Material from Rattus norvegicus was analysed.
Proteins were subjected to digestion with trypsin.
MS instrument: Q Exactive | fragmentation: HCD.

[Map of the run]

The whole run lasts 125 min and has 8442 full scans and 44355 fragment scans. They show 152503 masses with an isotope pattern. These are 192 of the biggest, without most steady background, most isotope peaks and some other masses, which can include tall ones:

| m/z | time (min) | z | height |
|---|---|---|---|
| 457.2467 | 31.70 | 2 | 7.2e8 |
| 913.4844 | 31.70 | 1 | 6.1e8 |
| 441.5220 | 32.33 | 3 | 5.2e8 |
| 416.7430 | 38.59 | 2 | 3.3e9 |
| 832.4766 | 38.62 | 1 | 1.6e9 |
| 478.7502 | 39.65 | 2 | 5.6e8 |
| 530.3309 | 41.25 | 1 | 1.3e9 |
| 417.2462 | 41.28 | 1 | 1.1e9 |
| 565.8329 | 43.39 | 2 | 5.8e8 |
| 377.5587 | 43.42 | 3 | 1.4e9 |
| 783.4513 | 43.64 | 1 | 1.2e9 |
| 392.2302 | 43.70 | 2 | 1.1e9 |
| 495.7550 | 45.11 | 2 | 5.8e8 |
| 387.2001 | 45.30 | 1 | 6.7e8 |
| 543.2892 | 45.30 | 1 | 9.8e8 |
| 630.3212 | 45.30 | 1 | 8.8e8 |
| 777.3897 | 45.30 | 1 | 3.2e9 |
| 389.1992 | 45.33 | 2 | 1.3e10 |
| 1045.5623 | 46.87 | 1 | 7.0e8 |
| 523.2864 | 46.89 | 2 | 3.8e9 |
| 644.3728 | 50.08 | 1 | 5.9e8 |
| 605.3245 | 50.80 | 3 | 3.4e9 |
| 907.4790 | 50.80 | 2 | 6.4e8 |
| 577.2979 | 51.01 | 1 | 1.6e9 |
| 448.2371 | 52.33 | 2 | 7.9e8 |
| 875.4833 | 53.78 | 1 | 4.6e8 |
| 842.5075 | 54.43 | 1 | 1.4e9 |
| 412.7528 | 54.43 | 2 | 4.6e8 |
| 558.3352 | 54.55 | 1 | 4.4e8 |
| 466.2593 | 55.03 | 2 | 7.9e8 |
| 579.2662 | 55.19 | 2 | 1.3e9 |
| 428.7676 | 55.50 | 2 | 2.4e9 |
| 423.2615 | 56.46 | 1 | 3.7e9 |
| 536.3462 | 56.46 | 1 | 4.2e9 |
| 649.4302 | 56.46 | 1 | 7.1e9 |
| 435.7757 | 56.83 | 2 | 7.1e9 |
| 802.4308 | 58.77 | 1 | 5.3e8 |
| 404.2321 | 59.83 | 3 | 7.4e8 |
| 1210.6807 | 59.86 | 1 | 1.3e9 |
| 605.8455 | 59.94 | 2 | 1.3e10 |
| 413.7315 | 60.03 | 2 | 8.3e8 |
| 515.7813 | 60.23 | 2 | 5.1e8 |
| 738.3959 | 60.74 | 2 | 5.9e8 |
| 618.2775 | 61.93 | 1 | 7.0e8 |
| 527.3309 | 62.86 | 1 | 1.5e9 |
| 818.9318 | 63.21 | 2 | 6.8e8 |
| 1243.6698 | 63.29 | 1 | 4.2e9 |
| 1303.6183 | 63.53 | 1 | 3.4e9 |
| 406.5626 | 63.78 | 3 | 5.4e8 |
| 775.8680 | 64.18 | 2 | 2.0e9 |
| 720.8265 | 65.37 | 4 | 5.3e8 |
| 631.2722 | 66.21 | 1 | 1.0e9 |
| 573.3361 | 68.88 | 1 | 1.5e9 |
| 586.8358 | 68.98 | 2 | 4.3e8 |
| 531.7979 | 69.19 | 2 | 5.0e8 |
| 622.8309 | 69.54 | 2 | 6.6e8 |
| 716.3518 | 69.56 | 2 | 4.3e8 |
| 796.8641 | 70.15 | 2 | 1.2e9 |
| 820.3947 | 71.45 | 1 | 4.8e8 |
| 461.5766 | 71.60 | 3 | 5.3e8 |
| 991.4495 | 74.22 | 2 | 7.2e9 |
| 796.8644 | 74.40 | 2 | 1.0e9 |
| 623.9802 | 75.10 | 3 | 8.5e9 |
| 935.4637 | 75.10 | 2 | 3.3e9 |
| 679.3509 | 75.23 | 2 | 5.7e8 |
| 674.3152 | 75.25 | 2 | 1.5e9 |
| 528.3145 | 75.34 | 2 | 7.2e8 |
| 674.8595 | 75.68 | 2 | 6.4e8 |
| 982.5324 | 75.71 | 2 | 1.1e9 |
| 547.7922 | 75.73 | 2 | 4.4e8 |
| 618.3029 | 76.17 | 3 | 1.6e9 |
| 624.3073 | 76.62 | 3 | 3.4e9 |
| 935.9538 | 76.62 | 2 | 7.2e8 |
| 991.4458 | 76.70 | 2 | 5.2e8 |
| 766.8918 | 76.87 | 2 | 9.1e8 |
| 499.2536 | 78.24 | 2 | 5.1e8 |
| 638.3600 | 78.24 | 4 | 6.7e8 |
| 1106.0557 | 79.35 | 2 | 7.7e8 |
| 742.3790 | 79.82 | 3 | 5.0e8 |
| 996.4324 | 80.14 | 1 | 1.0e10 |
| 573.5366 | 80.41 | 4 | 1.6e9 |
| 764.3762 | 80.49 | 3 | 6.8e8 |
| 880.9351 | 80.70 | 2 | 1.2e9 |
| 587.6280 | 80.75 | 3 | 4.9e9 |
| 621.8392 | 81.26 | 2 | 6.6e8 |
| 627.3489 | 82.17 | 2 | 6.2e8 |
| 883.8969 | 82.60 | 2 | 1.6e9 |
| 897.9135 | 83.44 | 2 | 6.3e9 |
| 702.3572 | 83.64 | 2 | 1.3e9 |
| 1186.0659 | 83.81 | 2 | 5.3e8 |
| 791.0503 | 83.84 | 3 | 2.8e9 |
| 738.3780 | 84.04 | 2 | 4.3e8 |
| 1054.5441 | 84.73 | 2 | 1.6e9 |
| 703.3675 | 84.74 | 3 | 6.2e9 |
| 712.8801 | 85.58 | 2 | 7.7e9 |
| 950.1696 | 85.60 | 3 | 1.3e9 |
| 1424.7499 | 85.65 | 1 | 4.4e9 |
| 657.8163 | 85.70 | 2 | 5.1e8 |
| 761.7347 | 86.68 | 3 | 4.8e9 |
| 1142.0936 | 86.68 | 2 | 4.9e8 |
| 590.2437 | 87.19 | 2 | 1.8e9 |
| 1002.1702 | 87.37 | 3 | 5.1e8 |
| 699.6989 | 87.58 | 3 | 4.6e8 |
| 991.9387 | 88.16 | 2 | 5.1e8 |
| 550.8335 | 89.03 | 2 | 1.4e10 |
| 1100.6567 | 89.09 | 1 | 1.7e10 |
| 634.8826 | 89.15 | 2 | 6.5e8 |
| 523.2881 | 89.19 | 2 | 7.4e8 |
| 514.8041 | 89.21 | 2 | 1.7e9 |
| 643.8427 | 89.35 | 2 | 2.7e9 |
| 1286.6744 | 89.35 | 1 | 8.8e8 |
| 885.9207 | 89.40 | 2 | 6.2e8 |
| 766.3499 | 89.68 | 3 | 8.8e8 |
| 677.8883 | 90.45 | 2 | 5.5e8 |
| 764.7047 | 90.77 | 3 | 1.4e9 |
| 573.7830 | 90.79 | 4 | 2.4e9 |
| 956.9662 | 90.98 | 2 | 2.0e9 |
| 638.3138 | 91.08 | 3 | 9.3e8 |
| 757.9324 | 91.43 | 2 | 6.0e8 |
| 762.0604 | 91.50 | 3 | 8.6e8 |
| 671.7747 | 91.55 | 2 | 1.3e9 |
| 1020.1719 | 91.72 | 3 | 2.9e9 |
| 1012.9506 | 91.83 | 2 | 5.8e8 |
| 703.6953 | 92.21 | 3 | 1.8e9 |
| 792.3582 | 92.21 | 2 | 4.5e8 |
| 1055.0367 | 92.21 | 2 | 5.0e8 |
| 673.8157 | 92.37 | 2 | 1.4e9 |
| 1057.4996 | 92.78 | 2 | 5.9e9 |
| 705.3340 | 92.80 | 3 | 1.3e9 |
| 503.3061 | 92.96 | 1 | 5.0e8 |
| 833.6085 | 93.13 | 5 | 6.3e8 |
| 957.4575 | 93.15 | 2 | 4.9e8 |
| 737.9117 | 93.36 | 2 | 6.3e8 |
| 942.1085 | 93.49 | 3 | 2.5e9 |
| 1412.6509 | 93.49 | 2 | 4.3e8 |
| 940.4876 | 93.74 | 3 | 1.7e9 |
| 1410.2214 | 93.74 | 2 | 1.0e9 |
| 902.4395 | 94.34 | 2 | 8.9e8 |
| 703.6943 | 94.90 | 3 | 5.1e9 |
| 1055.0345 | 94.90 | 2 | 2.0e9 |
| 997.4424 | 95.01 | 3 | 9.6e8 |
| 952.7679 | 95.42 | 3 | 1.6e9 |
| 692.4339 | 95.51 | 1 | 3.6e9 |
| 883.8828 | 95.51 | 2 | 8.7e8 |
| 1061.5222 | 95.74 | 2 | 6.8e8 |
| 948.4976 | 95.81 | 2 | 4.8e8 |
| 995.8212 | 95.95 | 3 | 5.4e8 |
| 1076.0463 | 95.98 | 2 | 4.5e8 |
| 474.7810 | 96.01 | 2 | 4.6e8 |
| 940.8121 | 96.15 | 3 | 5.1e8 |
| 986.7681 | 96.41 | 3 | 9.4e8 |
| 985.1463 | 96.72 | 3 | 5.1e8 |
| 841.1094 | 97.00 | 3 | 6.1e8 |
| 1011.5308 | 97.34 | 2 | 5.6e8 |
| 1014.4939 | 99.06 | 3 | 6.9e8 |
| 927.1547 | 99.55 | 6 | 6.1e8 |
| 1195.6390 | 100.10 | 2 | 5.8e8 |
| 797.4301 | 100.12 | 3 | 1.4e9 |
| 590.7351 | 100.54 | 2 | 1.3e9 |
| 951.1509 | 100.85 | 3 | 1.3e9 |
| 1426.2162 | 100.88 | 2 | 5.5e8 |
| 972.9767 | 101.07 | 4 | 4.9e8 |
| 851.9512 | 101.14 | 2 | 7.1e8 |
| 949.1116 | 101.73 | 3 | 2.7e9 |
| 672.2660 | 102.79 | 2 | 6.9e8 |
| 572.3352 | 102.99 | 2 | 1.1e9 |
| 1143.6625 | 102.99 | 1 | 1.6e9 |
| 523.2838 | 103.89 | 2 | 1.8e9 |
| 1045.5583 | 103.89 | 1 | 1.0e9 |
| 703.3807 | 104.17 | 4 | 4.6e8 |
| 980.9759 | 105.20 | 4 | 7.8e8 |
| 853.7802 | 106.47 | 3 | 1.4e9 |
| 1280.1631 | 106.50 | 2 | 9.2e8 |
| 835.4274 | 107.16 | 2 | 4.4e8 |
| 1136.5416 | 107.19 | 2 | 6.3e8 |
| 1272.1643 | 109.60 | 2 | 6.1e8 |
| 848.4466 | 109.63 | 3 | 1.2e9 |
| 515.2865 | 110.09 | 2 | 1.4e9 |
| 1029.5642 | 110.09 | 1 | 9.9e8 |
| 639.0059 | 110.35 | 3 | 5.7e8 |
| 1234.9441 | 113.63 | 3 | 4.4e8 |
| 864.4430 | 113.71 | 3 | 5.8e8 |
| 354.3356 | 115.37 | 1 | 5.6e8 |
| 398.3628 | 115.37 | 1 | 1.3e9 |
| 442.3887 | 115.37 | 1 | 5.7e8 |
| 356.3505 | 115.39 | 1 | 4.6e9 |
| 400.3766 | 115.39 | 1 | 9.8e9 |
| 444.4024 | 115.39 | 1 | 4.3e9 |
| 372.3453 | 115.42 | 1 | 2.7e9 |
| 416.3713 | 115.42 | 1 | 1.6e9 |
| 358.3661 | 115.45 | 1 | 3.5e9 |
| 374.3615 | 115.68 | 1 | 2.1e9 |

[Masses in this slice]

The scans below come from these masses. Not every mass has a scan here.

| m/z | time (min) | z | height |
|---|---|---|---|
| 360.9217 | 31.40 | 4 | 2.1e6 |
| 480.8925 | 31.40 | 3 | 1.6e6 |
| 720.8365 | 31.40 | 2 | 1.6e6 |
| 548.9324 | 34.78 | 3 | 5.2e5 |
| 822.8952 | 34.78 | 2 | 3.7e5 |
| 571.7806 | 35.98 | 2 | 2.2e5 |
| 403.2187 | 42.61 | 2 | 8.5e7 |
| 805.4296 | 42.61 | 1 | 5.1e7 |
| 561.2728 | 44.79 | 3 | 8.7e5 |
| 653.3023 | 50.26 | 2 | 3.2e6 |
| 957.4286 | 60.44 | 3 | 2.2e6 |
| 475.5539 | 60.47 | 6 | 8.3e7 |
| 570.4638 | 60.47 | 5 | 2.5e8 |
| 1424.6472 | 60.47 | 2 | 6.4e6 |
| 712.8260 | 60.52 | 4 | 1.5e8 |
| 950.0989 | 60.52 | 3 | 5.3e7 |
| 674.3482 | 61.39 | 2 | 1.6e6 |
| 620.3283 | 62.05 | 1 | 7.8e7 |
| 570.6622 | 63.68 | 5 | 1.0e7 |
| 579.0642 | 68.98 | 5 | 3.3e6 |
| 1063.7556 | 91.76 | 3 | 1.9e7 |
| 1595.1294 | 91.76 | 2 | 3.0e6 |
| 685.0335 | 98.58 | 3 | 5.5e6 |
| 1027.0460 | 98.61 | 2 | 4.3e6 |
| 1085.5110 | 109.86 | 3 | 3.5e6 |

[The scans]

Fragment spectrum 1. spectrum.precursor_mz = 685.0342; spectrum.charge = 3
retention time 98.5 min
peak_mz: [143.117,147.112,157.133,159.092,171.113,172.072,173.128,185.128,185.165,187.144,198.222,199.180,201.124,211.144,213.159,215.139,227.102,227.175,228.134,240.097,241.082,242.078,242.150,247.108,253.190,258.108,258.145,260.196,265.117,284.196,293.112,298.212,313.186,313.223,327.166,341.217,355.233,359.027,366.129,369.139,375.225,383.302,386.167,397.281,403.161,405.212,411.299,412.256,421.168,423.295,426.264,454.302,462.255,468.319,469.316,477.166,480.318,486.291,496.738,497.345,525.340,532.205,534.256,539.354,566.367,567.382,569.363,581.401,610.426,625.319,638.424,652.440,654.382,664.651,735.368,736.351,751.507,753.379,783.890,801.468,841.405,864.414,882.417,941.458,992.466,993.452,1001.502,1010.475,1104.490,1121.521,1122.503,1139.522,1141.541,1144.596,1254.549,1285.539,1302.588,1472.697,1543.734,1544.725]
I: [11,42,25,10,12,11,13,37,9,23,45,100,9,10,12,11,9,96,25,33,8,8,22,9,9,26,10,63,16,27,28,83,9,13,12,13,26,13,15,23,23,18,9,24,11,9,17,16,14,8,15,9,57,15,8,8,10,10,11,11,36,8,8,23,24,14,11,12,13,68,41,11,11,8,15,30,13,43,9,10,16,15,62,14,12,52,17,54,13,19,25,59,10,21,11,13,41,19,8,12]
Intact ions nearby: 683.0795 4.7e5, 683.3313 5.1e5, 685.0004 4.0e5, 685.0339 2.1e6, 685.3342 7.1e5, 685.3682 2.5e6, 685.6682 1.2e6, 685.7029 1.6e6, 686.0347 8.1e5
Likeliest peptide: LLAIVAGLYEQEQYSDLK
Certainty: almost certain
Could also be: none in contention
Marked peaks:
143.117,VA-CO internal
147.112,y1
157.133,LA-CO internal
171.113,VA internal
185.128,LA internal
185.165,IV-CO internal
199.180,a2
213.159,IV internal
227.175,b2
228.134,VAG internal
240.097,EQ-H2O internal
242.150,AGL internal
258.108,EQ internal
260.196,y2
265.117,YE-CO internal
284.196,AIV internal
293.112,YE internal
298.212,b3
341.217,IVAG internal
355.233,AIVA internal
366.129,YSD internal
375.225,y3
383.302,a4
386.167,QEQ internal
397.281,LAIV internal
403.161,YEQ-H2O internal
405.212,AGLY internal
411.299,b4
421.168,YEQ internal
462.255,y4
496.738,y8-H2O²⁺
534.256,LYEQ internal
581.401,b6
610.426,a7
625.319,y5
638.424,b7
735.368,y6-H2O
736.351,y6-NH3
751.507,b8
753.379,y6
864.414,y7-H2O
882.417,y7
992.466,y8-H2O
993.452,y8-NH3
1010.475,y8
1121.521,y9-H2O
1122.503,y9-NH3
1139.522,y9
1302.588,y10
1472.697,y12
1543.734,y13
1544.725,y13+i

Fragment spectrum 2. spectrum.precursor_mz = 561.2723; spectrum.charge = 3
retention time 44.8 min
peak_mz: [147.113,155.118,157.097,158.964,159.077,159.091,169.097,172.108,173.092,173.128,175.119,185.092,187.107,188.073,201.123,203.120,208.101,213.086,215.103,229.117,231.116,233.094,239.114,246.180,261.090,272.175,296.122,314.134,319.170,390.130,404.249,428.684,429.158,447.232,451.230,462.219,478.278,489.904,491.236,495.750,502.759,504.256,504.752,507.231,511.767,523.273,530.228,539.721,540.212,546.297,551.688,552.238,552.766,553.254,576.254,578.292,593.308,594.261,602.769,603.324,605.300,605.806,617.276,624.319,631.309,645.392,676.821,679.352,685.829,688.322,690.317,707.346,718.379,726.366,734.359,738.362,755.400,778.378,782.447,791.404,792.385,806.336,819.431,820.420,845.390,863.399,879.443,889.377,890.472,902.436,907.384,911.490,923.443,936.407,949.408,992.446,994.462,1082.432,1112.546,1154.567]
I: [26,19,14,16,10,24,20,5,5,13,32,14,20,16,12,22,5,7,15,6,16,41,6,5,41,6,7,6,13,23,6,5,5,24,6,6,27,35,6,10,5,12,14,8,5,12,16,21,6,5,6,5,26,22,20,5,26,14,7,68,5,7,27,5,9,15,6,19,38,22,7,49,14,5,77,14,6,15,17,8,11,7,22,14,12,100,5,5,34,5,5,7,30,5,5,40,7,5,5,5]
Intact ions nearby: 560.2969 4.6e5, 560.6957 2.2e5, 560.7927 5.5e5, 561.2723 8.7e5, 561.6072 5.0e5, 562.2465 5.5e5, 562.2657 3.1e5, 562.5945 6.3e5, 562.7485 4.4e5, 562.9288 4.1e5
Likeliest peptide: VDPSEDQEHLQGTVK
Certainty: almost certain
Could also be: none in contention
Marked peaks:
147.113,y1
187.107,a2
215.103,b2
246.180,y2
404.249,y4
489.904,y13³⁺
511.767,y9-NH3²⁺
645.392,y6
676.821,y12-H2O²⁺
685.829,y12²⁺
734.359,y13²⁺
782.447,y7
911.490,y8
1154.567,y10

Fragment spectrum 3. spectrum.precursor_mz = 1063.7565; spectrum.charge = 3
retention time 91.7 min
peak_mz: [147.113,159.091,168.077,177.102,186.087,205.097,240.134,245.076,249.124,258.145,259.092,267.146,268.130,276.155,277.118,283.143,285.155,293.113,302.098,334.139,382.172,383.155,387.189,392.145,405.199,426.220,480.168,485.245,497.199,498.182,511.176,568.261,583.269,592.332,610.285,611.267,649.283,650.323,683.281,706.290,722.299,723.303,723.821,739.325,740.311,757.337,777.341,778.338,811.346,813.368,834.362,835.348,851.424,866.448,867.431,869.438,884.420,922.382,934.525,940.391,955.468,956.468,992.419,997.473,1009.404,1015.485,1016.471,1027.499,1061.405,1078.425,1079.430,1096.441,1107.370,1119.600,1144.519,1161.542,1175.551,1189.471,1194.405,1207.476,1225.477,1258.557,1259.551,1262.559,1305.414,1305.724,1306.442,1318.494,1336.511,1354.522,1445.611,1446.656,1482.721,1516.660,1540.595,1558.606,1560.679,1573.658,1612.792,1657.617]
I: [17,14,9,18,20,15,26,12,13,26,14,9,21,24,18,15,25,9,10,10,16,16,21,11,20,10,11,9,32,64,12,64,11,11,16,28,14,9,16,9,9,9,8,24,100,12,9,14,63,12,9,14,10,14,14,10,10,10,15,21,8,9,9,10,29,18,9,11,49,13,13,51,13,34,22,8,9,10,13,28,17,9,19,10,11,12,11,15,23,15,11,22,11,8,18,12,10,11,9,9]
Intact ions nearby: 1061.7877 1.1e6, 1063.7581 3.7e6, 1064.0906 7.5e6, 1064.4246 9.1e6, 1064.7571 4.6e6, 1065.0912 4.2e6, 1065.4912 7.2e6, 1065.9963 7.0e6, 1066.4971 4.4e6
Likeliest peptide: QGVDDIEKFEDEGAGFEESS[Phospho]EAGDYEEK
Certainty: highly likely
Could also be: QGVDDIEKFEDEGAGFEES[Phospho]SEAGDYEEK (less likely)
Localization is not certain.
Marked peaks (best match):
147.113,y1
168.077,b2-H2O
177.102,GF-CO internal
186.087,b2
205.097,GF internal
245.076,ED internal
249.124,FE-CO internal
258.145,y2-H2O
259.092,EE internal
267.146,b3-H2O
268.130,b3-NH3
276.155,y2
277.118,FE internal
285.155,b3
293.113,YE internal
302.098,DEG internal
334.139,GFE internal
382.172,b4-H2O
383.155,b4-NH3
387.189,y3-H2O
392.145,FED internal
405.199,y3
497.199,b5-H2O
498.182,b5-NH3
568.261,y4
610.285,b6-H2O
611.267,b6-NH3
683.281,y5
722.299,y6-H2O
723.303,b13-NH3²⁺
739.325,b7-H2O
740.311,y6
757.337,b7
811.346,y7
867.431,b8-H2O
922.382,y8-H2O
940.391,y8
1009.404,y9-H3PO4
1015.485,b9-NH3
1096.441,y10-H3PO4
1144.519,b10-NH3
1161.542,b10
1194.405,y10
1225.477,b22²⁺
1258.557,b11-H2O
1259.551,b11-NH3
1306.442,y11-NH3
1354.522,y12-H3PO4
1445.611,b13-NH3
1516.660,b14-NH3
1558.606,y14-H3PO4
1573.658,b15-NH3

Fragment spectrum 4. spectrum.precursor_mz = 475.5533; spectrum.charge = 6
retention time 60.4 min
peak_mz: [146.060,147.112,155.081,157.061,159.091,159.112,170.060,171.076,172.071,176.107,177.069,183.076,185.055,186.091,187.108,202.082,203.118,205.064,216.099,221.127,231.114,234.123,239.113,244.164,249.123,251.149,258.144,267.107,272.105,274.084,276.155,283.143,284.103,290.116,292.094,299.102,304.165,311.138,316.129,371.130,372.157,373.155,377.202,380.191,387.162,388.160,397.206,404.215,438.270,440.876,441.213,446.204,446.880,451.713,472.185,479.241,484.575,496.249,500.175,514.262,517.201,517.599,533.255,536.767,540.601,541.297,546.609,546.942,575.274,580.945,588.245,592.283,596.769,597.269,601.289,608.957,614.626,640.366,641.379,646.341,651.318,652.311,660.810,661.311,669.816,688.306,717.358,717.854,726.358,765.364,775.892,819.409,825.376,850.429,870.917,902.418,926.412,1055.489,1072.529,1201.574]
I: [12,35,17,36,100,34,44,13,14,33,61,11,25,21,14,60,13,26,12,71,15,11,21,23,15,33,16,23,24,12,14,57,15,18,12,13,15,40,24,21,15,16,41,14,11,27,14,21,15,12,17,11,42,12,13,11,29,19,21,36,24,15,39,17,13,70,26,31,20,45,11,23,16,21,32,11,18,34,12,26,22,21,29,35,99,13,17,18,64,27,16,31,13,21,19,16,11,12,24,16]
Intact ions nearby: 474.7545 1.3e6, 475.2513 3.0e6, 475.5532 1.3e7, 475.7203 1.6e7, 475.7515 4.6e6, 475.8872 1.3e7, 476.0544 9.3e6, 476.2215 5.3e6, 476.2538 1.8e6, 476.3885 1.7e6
Likeliest peptide: SNWEAGNTFTCSVLHEGLHNHHTEK
Certainty: almost certain
Could also be: none in contention
Marked peaks:
147.112,y1
159.091,imm(W)
159.112,SV-CO internal
172.071,GN internal
177.069,TC-CO internal
185.055,b2-NH3
187.108,SV internal
202.082,b2
205.064,TC internal
216.099,NT internal
239.113,HT internal
249.123,y4-NH3²⁺
251.149,LH internal
258.144,y2-H2O
267.107,HE internal
272.105,CSV-H2O internal
274.084,TCS-H2O internal
276.155,y2
290.116,CSV internal
292.094,TCS internal
316.129,WE internal
371.130,b3-NH3
377.202,y3
380.191,LHE internal
388.160,b3
446.880,y11³⁺
451.713,y7²⁺
484.575,y12³⁺
496.249,y4-H2O
500.175,b4-NH3
514.262,y4
517.201,b4
517.599,y13³⁺
536.767,y9²⁺
546.609,y14³⁺
546.942,y14³⁺+i
580.945,y15³⁺
588.245,b5
592.283,y10-H2O²⁺
601.289,y10²⁺
614.626,y16³⁺
651.318,y5
660.810,y11-H2O²⁺
661.311,y11-NH3²⁺
669.816,y11²⁺
717.358,y12-H2O²⁺
717.854,y12-NH3²⁺
726.358,y12²⁺
765.364,y6
775.892,y13²⁺
819.409,y14²⁺
870.917,y15²⁺
902.418,y7
1055.489,y9-NH3
1072.529,y9
1201.574,y10

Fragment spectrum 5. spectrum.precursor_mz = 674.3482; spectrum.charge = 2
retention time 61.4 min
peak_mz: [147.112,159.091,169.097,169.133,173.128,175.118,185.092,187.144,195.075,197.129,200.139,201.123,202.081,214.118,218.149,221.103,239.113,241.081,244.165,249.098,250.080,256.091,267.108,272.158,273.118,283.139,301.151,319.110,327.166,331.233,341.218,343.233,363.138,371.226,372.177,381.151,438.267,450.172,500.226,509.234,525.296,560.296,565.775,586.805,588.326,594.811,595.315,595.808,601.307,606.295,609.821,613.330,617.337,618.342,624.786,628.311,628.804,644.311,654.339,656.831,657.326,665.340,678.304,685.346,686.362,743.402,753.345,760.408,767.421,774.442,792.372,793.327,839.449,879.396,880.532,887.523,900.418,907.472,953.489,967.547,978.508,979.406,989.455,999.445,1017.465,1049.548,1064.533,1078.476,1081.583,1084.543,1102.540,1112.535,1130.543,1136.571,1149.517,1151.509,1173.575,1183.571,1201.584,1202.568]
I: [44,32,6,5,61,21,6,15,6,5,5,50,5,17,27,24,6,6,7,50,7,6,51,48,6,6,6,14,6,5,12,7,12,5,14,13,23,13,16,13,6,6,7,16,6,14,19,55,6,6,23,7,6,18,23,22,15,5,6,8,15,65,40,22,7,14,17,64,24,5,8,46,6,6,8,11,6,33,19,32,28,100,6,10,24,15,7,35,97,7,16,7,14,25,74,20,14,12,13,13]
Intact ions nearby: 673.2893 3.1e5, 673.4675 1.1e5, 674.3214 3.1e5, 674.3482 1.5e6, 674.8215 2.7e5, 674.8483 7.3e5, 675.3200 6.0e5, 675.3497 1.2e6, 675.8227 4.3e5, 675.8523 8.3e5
Likeliest peptide: EHNSILETALAK plus a sodium ion in place of a proton (+21.982 Da), site not determined
Certainty: highly likely
Could also be: none in contention
Marked peaks:
147.112,y1
200.139,y2-H2O
201.123,y2-NH3
218.149,y2
239.113,a2
249.098,b2-H2O
267.108,b2
331.233,y3
363.138,b3-H2O
381.151,b3
450.172,b4-H2O
500.226,b9-H2O²⁺
509.234,b9²⁺
565.775,b10²⁺
601.307,y11-NH3²⁺
609.821,y11²⁺
654.339,y6
665.340,p-H2O²⁺
767.421,y7
967.547,y9
999.445,b9-H2O
1017.465,b9
1081.583,y10
1102.540,a10
1112.535,b10-H2O
1130.543,b10
1183.571,b11-H2O
1201.584,b11

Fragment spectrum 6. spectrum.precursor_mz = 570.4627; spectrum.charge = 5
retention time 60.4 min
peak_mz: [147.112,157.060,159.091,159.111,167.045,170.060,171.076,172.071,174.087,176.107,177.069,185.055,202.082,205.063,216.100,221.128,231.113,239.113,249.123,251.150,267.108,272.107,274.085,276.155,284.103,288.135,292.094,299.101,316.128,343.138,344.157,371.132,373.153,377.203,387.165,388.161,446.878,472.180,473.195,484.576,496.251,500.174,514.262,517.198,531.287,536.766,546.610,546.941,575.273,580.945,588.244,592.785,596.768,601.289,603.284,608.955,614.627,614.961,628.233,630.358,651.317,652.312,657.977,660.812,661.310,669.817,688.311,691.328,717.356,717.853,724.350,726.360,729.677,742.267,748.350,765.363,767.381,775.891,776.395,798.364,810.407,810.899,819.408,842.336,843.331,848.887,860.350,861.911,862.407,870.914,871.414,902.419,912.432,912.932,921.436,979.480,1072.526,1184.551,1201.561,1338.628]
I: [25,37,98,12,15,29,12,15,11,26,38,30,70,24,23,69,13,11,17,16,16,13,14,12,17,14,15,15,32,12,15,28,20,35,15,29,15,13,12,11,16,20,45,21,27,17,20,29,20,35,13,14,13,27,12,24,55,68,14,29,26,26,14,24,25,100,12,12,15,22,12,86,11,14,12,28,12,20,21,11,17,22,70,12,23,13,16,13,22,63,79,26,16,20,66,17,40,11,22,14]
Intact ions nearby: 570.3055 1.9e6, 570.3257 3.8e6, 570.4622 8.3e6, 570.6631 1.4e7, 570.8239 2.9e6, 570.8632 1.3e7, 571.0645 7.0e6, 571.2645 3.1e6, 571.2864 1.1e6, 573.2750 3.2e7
The same neutral mass as scan 4, in a different charge state and at about the same time. Recurring here: that scan's y12²⁺, y12³⁺, y13²⁺, y14²⁺, y14³⁺, y15²⁺, y15³⁺ and y16³⁺.
Likeliest peptide: SNWEAGNTFTCSVLHEGLHNHHTEK
Certainty: almost certain
Could also be: none in contention
Marked peaks:
147.112,y1
159.091,imm(W)
172.071,GN internal
174.087,a2
177.069,TC-CO internal
185.055,b2-NH3
202.082,b2
205.063,TC internal
239.113,HT internal
249.123,y4-NH3²⁺
251.150,LH internal
267.108,HE internal
274.085,TCS-H2O internal
276.155,y2
288.135,WE-CO internal
292.094,TCS internal
316.128,WE internal
344.157,AGNT internal
371.132,b3-NH3
377.203,y3
387.165,WEA internal
388.161,b3
446.878,y11³⁺
484.576,y12³⁺
496.251,y4-H2O
500.174,b4-NH3
514.262,y4
517.198,b4
536.766,y9²⁺
546.610,y14³⁺
546.941,y14³⁺+i
580.945,y15³⁺
588.244,b5
601.289,y10²⁺
614.627,y16³⁺
614.961,y16³⁺+i
628.233,b6-NH3
651.317,y5
660.812,y11-H2O²⁺
661.310,y11-NH3²⁺
669.817,y11²⁺
717.356,y12-H2O²⁺
717.853,y12-NH3²⁺
726.360,y12²⁺
765.363,y6
767.381,y13-NH3²⁺
775.891,y13²⁺
776.395,y13²⁺+i
810.407,y14-H2O²⁺
810.899,y14-NH3²⁺
819.408,y14²⁺
842.336,b8-H2O
843.331,b8-NH3
860.350,b8
861.911,y15-H2O²⁺
862.407,y15-NH3²⁺
870.914,y15²⁺
871.414,y15²⁺+i
902.419,y7
912.432,y16-H2O²⁺
912.932,y16-NH3²⁺
921.436,y16²⁺
1072.526,y9
1184.551,y10-NH3
1201.561,y10
1338.628,y11

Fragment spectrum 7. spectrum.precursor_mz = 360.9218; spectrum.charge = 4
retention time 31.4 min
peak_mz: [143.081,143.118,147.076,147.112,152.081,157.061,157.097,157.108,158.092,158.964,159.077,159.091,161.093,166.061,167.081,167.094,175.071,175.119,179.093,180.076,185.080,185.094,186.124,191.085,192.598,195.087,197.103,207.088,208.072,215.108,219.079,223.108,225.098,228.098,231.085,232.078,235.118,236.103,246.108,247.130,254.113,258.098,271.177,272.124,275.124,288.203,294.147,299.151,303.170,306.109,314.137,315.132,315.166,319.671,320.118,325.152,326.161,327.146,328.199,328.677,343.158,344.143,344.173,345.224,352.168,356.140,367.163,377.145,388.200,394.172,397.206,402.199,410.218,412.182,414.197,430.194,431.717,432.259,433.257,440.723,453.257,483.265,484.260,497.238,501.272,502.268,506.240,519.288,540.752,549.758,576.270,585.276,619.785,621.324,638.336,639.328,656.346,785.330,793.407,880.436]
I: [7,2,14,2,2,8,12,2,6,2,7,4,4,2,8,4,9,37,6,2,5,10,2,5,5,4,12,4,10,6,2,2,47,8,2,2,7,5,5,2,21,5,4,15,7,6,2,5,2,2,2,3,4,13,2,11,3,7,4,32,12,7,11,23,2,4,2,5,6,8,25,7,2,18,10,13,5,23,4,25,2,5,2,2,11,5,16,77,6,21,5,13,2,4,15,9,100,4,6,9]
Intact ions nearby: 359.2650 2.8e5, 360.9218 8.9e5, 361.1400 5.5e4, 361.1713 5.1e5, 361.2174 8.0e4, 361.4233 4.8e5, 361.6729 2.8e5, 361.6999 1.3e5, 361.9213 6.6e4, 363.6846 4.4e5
Likeliest peptide: PSSASMSHHSSGLR
Certainty: almost certain
Could also be: none in contention
Marked peaks:
147.076,SS-CO internal
157.061,SS-H2O internal
157.097,a2
157.108,y1-H2O
158.092,y1-NH3
159.077,SA internal
167.081,b2-H2O
175.071,SS internal
175.119,y1
185.094,b2
191.085,SM-CO internal
197.103,SH-CO internal
207.088,SH-H2O internal
219.079,SM internal
225.098,SH internal
228.098,SSA-H2O internal
246.108,SSA internal
247.130,HH-CO internal
254.113,b3-H2O
271.177,y2-NH3
272.124,b3
275.124,HH internal
288.203,y2
294.147,y8³⁺
306.109,SMS internal
315.166,a4
319.671,y6-H2O²⁺
325.152,b4-H2O
328.199,y3-NH3
328.677,y6²⁺
343.158,b4
345.224,y3
356.140,MSH internal
388.200,y7-H2O²⁺
397.206,y7²⁺
402.199,a5
412.182,b5-H2O
430.194,b5
431.717,y8-H2O²⁺
432.259,y4
440.723,y8²⁺
497.238,y9-H2O²⁺
501.272,y5-H2O
502.268,y5-NH3
506.240,y9²⁺
519.288,y5
540.752,y10-H2O²⁺
549.758,y10²⁺
576.270,y11-H2O²⁺
585.276,y11²⁺
619.785,y12-H2O²⁺
638.336,y6-H2O
639.328,y6-NH3
656.346,y6
785.330,b8
793.407,y7
880.436,y8

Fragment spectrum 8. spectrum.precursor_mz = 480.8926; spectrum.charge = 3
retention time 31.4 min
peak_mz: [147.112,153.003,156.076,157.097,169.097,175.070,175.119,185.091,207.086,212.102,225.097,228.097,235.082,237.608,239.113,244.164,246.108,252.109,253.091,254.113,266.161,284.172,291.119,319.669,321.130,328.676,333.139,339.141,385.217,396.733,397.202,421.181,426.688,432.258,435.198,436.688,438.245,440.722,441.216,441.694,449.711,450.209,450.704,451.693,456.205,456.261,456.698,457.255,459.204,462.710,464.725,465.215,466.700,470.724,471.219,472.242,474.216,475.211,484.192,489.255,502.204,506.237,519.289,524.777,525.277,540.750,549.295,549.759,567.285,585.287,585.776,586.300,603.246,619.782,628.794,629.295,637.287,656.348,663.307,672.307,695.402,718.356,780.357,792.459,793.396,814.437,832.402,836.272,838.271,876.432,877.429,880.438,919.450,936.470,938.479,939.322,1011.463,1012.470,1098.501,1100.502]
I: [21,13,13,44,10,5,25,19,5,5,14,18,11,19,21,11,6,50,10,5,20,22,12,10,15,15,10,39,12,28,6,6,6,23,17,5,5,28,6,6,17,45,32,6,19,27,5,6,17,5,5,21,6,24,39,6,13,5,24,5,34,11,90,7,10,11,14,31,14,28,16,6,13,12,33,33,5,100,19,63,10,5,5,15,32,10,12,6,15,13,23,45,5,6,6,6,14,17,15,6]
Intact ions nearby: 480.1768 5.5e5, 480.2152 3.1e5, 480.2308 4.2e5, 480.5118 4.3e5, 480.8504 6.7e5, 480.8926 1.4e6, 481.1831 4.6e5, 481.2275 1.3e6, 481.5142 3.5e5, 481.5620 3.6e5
Same neutral mass as scan 7, in a different charge state and at about the same time. The peaks in common include scan 7's y6²⁺, y7, y7²⁺, y8, y8²⁺, y9²⁺, y10²⁺ and y11²⁺.
Likeliest peptide: PSSASMSHHSSGLR
Certainty: almost certain
Could also be: none in contention
Marked peaks:
157.097,a2
175.119,y1
185.091,b2
228.097,SSA-H2O internal
246.108,SSA internal
254.113,b3-H2O
319.669,y6-H2O²⁺
328.676,y6²⁺
333.139,SSAS internal
397.202,y7²⁺
432.258,y4
440.722,y8²⁺
475.211,p-NH3³⁺
506.237,y9²⁺
519.289,y5
540.750,y10-H2O²⁺
549.759,y10²⁺
585.287,y11²⁺
619.782,y12-H2O²⁺
628.794,y12²⁺
629.295,y12²⁺+i
656.348,y6
663.307,y13-H2O²⁺
672.307,y13²⁺
793.396,y7
880.438,y8
1011.463,y9
1012.470,y9+i
1098.501,y10

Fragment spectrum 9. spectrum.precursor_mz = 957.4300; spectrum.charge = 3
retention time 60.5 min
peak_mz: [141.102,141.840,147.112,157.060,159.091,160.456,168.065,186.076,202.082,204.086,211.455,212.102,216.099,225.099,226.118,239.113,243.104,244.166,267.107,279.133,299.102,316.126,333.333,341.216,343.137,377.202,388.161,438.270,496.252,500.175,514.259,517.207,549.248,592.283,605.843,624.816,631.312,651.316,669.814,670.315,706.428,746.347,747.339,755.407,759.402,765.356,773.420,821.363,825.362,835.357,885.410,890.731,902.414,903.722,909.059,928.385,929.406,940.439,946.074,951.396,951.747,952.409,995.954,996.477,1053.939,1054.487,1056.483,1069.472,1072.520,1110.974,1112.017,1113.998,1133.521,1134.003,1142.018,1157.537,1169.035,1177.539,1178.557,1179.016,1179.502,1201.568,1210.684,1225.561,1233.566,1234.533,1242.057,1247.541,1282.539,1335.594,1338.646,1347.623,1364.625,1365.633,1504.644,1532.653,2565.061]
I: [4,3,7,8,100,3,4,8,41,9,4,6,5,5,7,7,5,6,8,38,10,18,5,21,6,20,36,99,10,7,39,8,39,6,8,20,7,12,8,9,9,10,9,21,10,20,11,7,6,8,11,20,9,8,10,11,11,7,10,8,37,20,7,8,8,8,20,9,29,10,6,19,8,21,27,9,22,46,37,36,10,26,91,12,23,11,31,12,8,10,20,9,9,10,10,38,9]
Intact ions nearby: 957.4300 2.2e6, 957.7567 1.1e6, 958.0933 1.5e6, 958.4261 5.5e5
Likeliest peptide: unidentified

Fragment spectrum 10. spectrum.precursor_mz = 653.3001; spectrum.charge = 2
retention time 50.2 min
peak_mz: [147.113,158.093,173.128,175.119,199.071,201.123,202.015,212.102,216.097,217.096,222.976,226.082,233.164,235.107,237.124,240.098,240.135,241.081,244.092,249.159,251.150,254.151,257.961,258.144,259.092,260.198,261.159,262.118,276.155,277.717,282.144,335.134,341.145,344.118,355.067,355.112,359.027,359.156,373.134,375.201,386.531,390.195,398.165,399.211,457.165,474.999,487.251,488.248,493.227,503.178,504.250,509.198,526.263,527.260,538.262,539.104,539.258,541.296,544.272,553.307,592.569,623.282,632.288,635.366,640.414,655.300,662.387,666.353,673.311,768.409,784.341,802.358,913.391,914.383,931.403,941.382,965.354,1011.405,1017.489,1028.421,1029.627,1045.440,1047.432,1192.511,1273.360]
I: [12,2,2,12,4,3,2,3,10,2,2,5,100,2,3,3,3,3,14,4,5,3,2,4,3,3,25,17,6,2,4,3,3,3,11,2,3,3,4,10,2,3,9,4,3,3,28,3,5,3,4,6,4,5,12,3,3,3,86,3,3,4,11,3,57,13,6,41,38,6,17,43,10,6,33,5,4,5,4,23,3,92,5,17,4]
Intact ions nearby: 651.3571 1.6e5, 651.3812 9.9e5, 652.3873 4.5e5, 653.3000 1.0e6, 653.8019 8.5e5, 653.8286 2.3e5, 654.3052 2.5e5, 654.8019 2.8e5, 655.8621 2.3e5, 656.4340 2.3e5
Likeliest peptide: LFNEEEGPNEK
Certainty: almost certain
Could also be: none in contention
Marked peaks:
147.113,y1
212.102,PN internal
216.097,NE-CO internal
226.082,NE-H2O internal
233.164,a2
241.081,EE-H2O internal
244.092,NE internal
258.144,y2-H2O
259.092,EE internal
261.159,b2
262.118,FN internal
276.155,y2
341.145,PNE internal
373.134,NEE internal
375.201,b3
390.195,y3
398.165,EGPN internal
487.251,y4
504.250,b4
526.263,y5-H2O
544.272,y5
655.300,y6-H2O
673.311,y6
784.341,y7-H2O
802.358,y7
913.391,y8-H2O
914.383,y8-NH3
931.403,y8
1028.421,y9-NH3
1045.440,y9
1192.511,y10

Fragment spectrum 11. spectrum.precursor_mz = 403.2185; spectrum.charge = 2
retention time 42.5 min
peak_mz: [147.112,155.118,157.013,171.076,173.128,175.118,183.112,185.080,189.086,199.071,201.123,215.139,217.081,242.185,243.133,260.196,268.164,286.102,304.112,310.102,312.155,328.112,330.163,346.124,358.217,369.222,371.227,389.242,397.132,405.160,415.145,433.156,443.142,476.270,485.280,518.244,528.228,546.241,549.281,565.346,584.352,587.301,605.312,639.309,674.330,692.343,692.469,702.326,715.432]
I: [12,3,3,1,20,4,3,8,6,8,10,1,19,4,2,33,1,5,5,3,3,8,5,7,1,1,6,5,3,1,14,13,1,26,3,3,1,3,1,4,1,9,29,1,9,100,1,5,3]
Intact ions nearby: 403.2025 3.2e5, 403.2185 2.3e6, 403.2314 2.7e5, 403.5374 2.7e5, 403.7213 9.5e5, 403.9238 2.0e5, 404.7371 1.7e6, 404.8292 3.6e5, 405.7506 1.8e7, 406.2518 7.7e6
Likeliest peptide: LSESELK
Certainty: almost certain
Could also be: none in contention
Marked peaks:
147.112,y1
173.128,a2
183.112,b2-H2O
189.086,SE-CO internal
199.071,SE-H2O internal
201.123,b2
215.139,EL-CO internal
217.081,SE internal
242.185,y2-H2O
243.133,EL internal
260.196,y2
286.102,SES-H2O internal
304.112,SES internal
312.155,b3-H2O
328.112,ESE-H2O internal
330.163,b3
346.124,ESE internal
371.227,y3-H2O
389.242,y3
433.156,SESE internal
476.270,y4
518.244,a5
528.228,b5-H2O
546.241,b5
587.301,y5-H2O
605.312,y5
674.330,y6-H2O
692.343,y6

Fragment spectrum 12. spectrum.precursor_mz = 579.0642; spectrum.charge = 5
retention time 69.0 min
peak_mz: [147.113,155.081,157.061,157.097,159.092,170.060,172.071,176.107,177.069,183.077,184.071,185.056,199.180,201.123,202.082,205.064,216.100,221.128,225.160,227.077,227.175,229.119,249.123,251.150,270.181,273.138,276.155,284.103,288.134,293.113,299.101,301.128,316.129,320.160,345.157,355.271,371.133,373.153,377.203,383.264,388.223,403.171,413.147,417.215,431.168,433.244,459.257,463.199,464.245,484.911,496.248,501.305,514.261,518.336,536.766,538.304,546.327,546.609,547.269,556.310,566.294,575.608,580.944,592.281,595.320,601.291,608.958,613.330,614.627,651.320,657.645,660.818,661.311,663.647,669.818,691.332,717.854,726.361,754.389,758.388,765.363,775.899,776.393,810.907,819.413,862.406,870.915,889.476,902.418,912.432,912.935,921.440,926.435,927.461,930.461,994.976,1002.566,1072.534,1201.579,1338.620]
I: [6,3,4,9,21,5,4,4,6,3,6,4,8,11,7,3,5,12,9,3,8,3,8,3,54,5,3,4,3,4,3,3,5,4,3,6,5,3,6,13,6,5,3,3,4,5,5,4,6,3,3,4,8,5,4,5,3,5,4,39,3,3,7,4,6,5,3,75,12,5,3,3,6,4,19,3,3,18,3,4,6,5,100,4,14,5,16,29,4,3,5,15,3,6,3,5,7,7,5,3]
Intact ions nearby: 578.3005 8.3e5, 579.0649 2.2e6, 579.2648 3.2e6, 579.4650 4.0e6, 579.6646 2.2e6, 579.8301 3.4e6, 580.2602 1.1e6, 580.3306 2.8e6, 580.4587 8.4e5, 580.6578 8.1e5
Likeliest peptide: no confident match

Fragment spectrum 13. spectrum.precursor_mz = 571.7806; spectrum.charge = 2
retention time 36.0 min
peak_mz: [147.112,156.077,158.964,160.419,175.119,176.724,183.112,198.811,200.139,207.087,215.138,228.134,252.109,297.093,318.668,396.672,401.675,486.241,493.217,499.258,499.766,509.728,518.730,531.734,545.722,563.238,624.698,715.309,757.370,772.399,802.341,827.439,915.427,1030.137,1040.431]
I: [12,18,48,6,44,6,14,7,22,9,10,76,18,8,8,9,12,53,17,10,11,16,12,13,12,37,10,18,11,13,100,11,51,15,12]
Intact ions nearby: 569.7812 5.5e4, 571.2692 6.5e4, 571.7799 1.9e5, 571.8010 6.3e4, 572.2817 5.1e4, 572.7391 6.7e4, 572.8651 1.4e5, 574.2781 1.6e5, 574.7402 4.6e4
Likeliest peptide: LNLSNDSHSR
Certainty: almost certain
Could also be: none in contention
Marked peaks:
175.119,y1
200.139,a2
228.134,b2
401.675,y7²⁺
486.241,y4
715.309,y6
802.341,y7
915.427,y8

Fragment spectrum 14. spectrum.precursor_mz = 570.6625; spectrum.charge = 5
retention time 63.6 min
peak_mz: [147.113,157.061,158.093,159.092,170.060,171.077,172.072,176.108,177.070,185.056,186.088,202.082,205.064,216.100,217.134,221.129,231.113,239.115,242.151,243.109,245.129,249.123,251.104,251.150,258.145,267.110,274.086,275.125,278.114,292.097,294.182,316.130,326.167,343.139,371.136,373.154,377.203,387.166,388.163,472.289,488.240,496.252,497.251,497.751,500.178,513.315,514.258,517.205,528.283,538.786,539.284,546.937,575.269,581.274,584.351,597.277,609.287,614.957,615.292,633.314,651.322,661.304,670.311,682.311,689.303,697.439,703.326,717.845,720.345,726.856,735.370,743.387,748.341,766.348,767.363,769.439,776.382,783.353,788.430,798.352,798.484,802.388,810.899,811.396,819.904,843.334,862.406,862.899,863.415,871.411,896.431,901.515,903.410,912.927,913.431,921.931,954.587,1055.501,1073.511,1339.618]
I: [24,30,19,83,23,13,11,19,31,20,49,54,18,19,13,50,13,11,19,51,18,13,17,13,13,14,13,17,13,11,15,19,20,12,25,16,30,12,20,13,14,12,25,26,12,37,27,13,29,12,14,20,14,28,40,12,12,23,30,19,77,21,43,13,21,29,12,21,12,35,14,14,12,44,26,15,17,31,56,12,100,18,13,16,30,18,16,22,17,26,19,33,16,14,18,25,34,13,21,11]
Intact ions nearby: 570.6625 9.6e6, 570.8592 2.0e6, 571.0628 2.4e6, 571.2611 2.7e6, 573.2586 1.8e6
Against scan 6, this peptide measures about 1.00 Da heavier. Recurring here: that scan's b2, b3, b4, y1, y3, y4 and y5. Moved by the same mass, divided by the ion's charge: that scan's y6 to 766.348, y7 to 903.410, y9 to 1073.511, y11 to 1339.618, y11²⁺ to 670.311.
Likeliest peptide: SNWEAGNTFTCSVLHEGLHN[Deamidated]HHTEK
Certainty: almost certain
Could also be: none in contention
Marked peaks:
147.113,y1
159.092,imm(W)
172.072,GN internal
177.070,TC-CO internal
185.056,b2-NH3
202.082,b2
205.064,TC internal
239.115,HT internal
243.109,AGN internal
249.123,y4-NH3²⁺
251.150,LH internal
258.145,y2-H2O
267.110,HE internal
274.086,TCS-H2O internal
275.125,HH internal
292.097,TCS internal
316.130,WE internal
326.167,y5²⁺
371.136,b3-NH3
377.203,y3
387.166,WEA internal
388.163,b3
496.252,y4-H2O
500.178,b4-NH3
514.258,y4
517.205,b4
546.937,y14³⁺
581.274,y15³⁺
614.957,y16³⁺
615.292,y16³⁺+i
633.314,y5-H2O
651.322,y5
661.304,y11-H2O²⁺
670.311,y11²⁺
717.845,y12-H2O²⁺
726.856,y12²⁺
748.341,y6-H2O
766.348,y6
776.382,y13²⁺
810.899,y14-H2O²⁺
811.396,y14-NH3²⁺
819.904,y14²⁺
843.334,b8-NH3
862.406,y15-H2O²⁺
862.899,y15-NH3²⁺
871.411,y15²⁺
903.410,y7
912.927,y16-H2O²⁺
913.431,y16-H2O²⁺+i
921.931,y16²⁺
1055.501,y9-H2O
1073.511,y9
1339.618,y11

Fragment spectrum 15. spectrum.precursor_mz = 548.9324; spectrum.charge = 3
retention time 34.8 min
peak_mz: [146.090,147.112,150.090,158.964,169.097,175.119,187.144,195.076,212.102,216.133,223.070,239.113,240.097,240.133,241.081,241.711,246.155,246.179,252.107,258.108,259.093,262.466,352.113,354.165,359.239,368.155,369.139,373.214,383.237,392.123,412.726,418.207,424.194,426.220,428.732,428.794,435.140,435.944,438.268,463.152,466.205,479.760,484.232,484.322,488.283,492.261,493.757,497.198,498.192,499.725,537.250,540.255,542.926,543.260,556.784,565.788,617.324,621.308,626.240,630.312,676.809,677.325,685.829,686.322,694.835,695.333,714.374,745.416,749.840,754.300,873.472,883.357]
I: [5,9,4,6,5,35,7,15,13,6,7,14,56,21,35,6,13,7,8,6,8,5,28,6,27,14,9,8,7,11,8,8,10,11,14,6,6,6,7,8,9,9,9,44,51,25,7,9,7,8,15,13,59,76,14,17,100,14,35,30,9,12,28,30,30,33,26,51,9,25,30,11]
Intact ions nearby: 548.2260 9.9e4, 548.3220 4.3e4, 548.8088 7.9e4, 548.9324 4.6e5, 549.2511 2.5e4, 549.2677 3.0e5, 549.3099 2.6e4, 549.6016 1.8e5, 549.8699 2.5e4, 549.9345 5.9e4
Likeliest peptide: QQEEEQQKEELAR
Certainty: almost certain
Could also be: none in contention
Marked peaks:
175.119,y1
239.113,b2-H2O
240.097,b2-NH3
241.081,EE-H2O internal
246.155,y2
258.108,QE internal
259.093,EE internal
359.239,y3
368.155,b3-H2O
369.139,b3-NH3
373.214,y6²⁺
428.732,y7-NH3²⁺
488.283,y4
492.261,y8-H2O²⁺
497.198,b4-H2O
542.926,p-H2O³⁺
543.260,p-NH3³⁺
556.784,y9-H2O²⁺
565.788,y9²⁺
617.324,y5
621.308,y10-H2O²⁺
626.240,b5-H2O
630.312,y10²⁺
685.829,y11-H2O²⁺
686.322,y11-NH3²⁺
694.835,y11²⁺
695.333,y11²⁺+i
745.416,y6
754.300,b6-H2O
873.472,y7

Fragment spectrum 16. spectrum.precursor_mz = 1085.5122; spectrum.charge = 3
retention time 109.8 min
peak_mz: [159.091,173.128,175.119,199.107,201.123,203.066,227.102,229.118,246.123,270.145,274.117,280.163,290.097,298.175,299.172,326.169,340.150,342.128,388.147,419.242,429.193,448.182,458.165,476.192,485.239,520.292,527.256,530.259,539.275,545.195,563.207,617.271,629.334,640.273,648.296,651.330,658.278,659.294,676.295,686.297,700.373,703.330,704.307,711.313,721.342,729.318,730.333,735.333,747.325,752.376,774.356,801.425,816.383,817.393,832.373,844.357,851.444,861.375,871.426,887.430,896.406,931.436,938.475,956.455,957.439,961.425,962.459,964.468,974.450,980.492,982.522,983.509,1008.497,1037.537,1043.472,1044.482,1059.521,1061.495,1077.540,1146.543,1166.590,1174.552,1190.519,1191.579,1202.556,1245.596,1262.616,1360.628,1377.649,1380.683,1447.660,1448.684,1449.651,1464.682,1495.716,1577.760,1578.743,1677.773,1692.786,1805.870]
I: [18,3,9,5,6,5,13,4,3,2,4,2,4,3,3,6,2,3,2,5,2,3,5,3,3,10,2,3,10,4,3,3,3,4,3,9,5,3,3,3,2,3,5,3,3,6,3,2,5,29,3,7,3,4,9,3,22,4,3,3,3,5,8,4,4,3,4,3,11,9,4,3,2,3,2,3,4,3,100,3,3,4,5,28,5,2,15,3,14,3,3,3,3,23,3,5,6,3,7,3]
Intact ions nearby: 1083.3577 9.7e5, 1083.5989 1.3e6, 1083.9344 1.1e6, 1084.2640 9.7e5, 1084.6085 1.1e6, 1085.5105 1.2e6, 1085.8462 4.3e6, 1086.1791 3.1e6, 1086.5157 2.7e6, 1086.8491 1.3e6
Likeliest peptide: SDSWSLANLSSTAELDLSDANPEVTMTMLR
Certainty: almost certain
Could also be: none in contention
Marked peaks:
159.091,imm(W)
173.128,SL-CO internal
175.119,y1
199.107,PE-CO internal
201.123,SL internal
203.066,b2
227.102,PE internal
229.118,LD internal
246.123,SW-CO internal
274.117,SW internal
290.097,b3
299.172,LAN internal
326.169,y5²⁺
388.147,SDAN internal
419.242,y3
458.165,b4-H2O
520.292,y4
539.275,y9²⁺
545.195,b5-H2O
563.207,b5
648.296,a6
651.330,y5
658.278,b6-H2O
676.295,b6
729.318,b7-H2O
747.325,b7
752.376,y6
844.357,b8-NH3
851.444,y7
861.375,b8
956.455,b9-H2O
957.439,b9-NH3
974.450,b9
980.492,y8
1043.472,b10-H2O
1059.521,y9-H2O
1061.495,b10
1077.540,y9
1174.552,y10-NH3
1191.579,y10
1245.596,y11-NH3
1262.616,y11
1360.628,y12-NH3
1377.649,y12
1447.660,y13-NH3
1449.651,b14
1464.682,y13
1577.760,y14
1677.773,b16
1692.786,y15
1805.870,y16

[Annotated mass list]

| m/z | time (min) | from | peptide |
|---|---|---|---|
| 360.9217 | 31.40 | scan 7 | PSSASMSHHSSGLR |
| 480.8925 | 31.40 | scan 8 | PSSASMSHHSSGLR |
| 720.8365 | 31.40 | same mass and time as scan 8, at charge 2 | PSSASMSHHSSGLR |
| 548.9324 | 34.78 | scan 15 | QQEEEQQKEELAR |
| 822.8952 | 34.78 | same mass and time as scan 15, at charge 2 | QQEEEQQKEELAR |
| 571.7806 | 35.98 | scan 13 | LNLSNDSHSR |
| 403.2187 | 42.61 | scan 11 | LSESELK |
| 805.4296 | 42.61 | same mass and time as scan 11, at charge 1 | LSESELK |
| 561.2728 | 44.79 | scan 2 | VDPSEDQEHLQGTVK |
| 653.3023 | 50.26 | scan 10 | LFNEEEGPNEK |
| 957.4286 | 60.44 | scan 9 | unlabelled |
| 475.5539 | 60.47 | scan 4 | SNWEAGNTFTCSVLHEGLHNHHTEK |
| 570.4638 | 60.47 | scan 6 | SNWEAGNTFTCSVLHEGLHNHHTEK |
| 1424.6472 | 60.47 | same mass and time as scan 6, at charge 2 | SNWEAGNTFTCSVLHEGLHNHHTEK |
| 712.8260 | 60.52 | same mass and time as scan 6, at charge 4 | SNWEAGNTFTCSVLHEGLHNHHTEK |
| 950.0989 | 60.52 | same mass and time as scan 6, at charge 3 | SNWEAGNTFTCSVLHEGLHNHHTEK |
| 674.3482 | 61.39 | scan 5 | EHNSILETALAK with a sodium ion in place of a proton (+21.982 Da); the site is not settled |
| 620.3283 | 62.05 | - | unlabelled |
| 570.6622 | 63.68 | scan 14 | SNWEAGNTFTCSVLHEGLHN[Deamidated]HHTEK |
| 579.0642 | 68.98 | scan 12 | unlabelled |
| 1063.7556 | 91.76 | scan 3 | QGVDDIEKFEDEGAGFEESS[Phospho]EAGDYEEK (site uncertain) |
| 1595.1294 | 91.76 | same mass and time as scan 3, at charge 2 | QGVDDIEKFEDEGAGFEESS[Phospho]EAGDYEEK (site uncertain) |
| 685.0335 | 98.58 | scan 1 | LLAIVAGLYEQEQYSDLK |
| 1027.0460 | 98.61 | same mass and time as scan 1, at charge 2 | LLAIVAGLYEQEQYSDLK |
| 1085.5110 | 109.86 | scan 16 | SDSWSLANLSSTAELDLSDANPEVTMTMLR |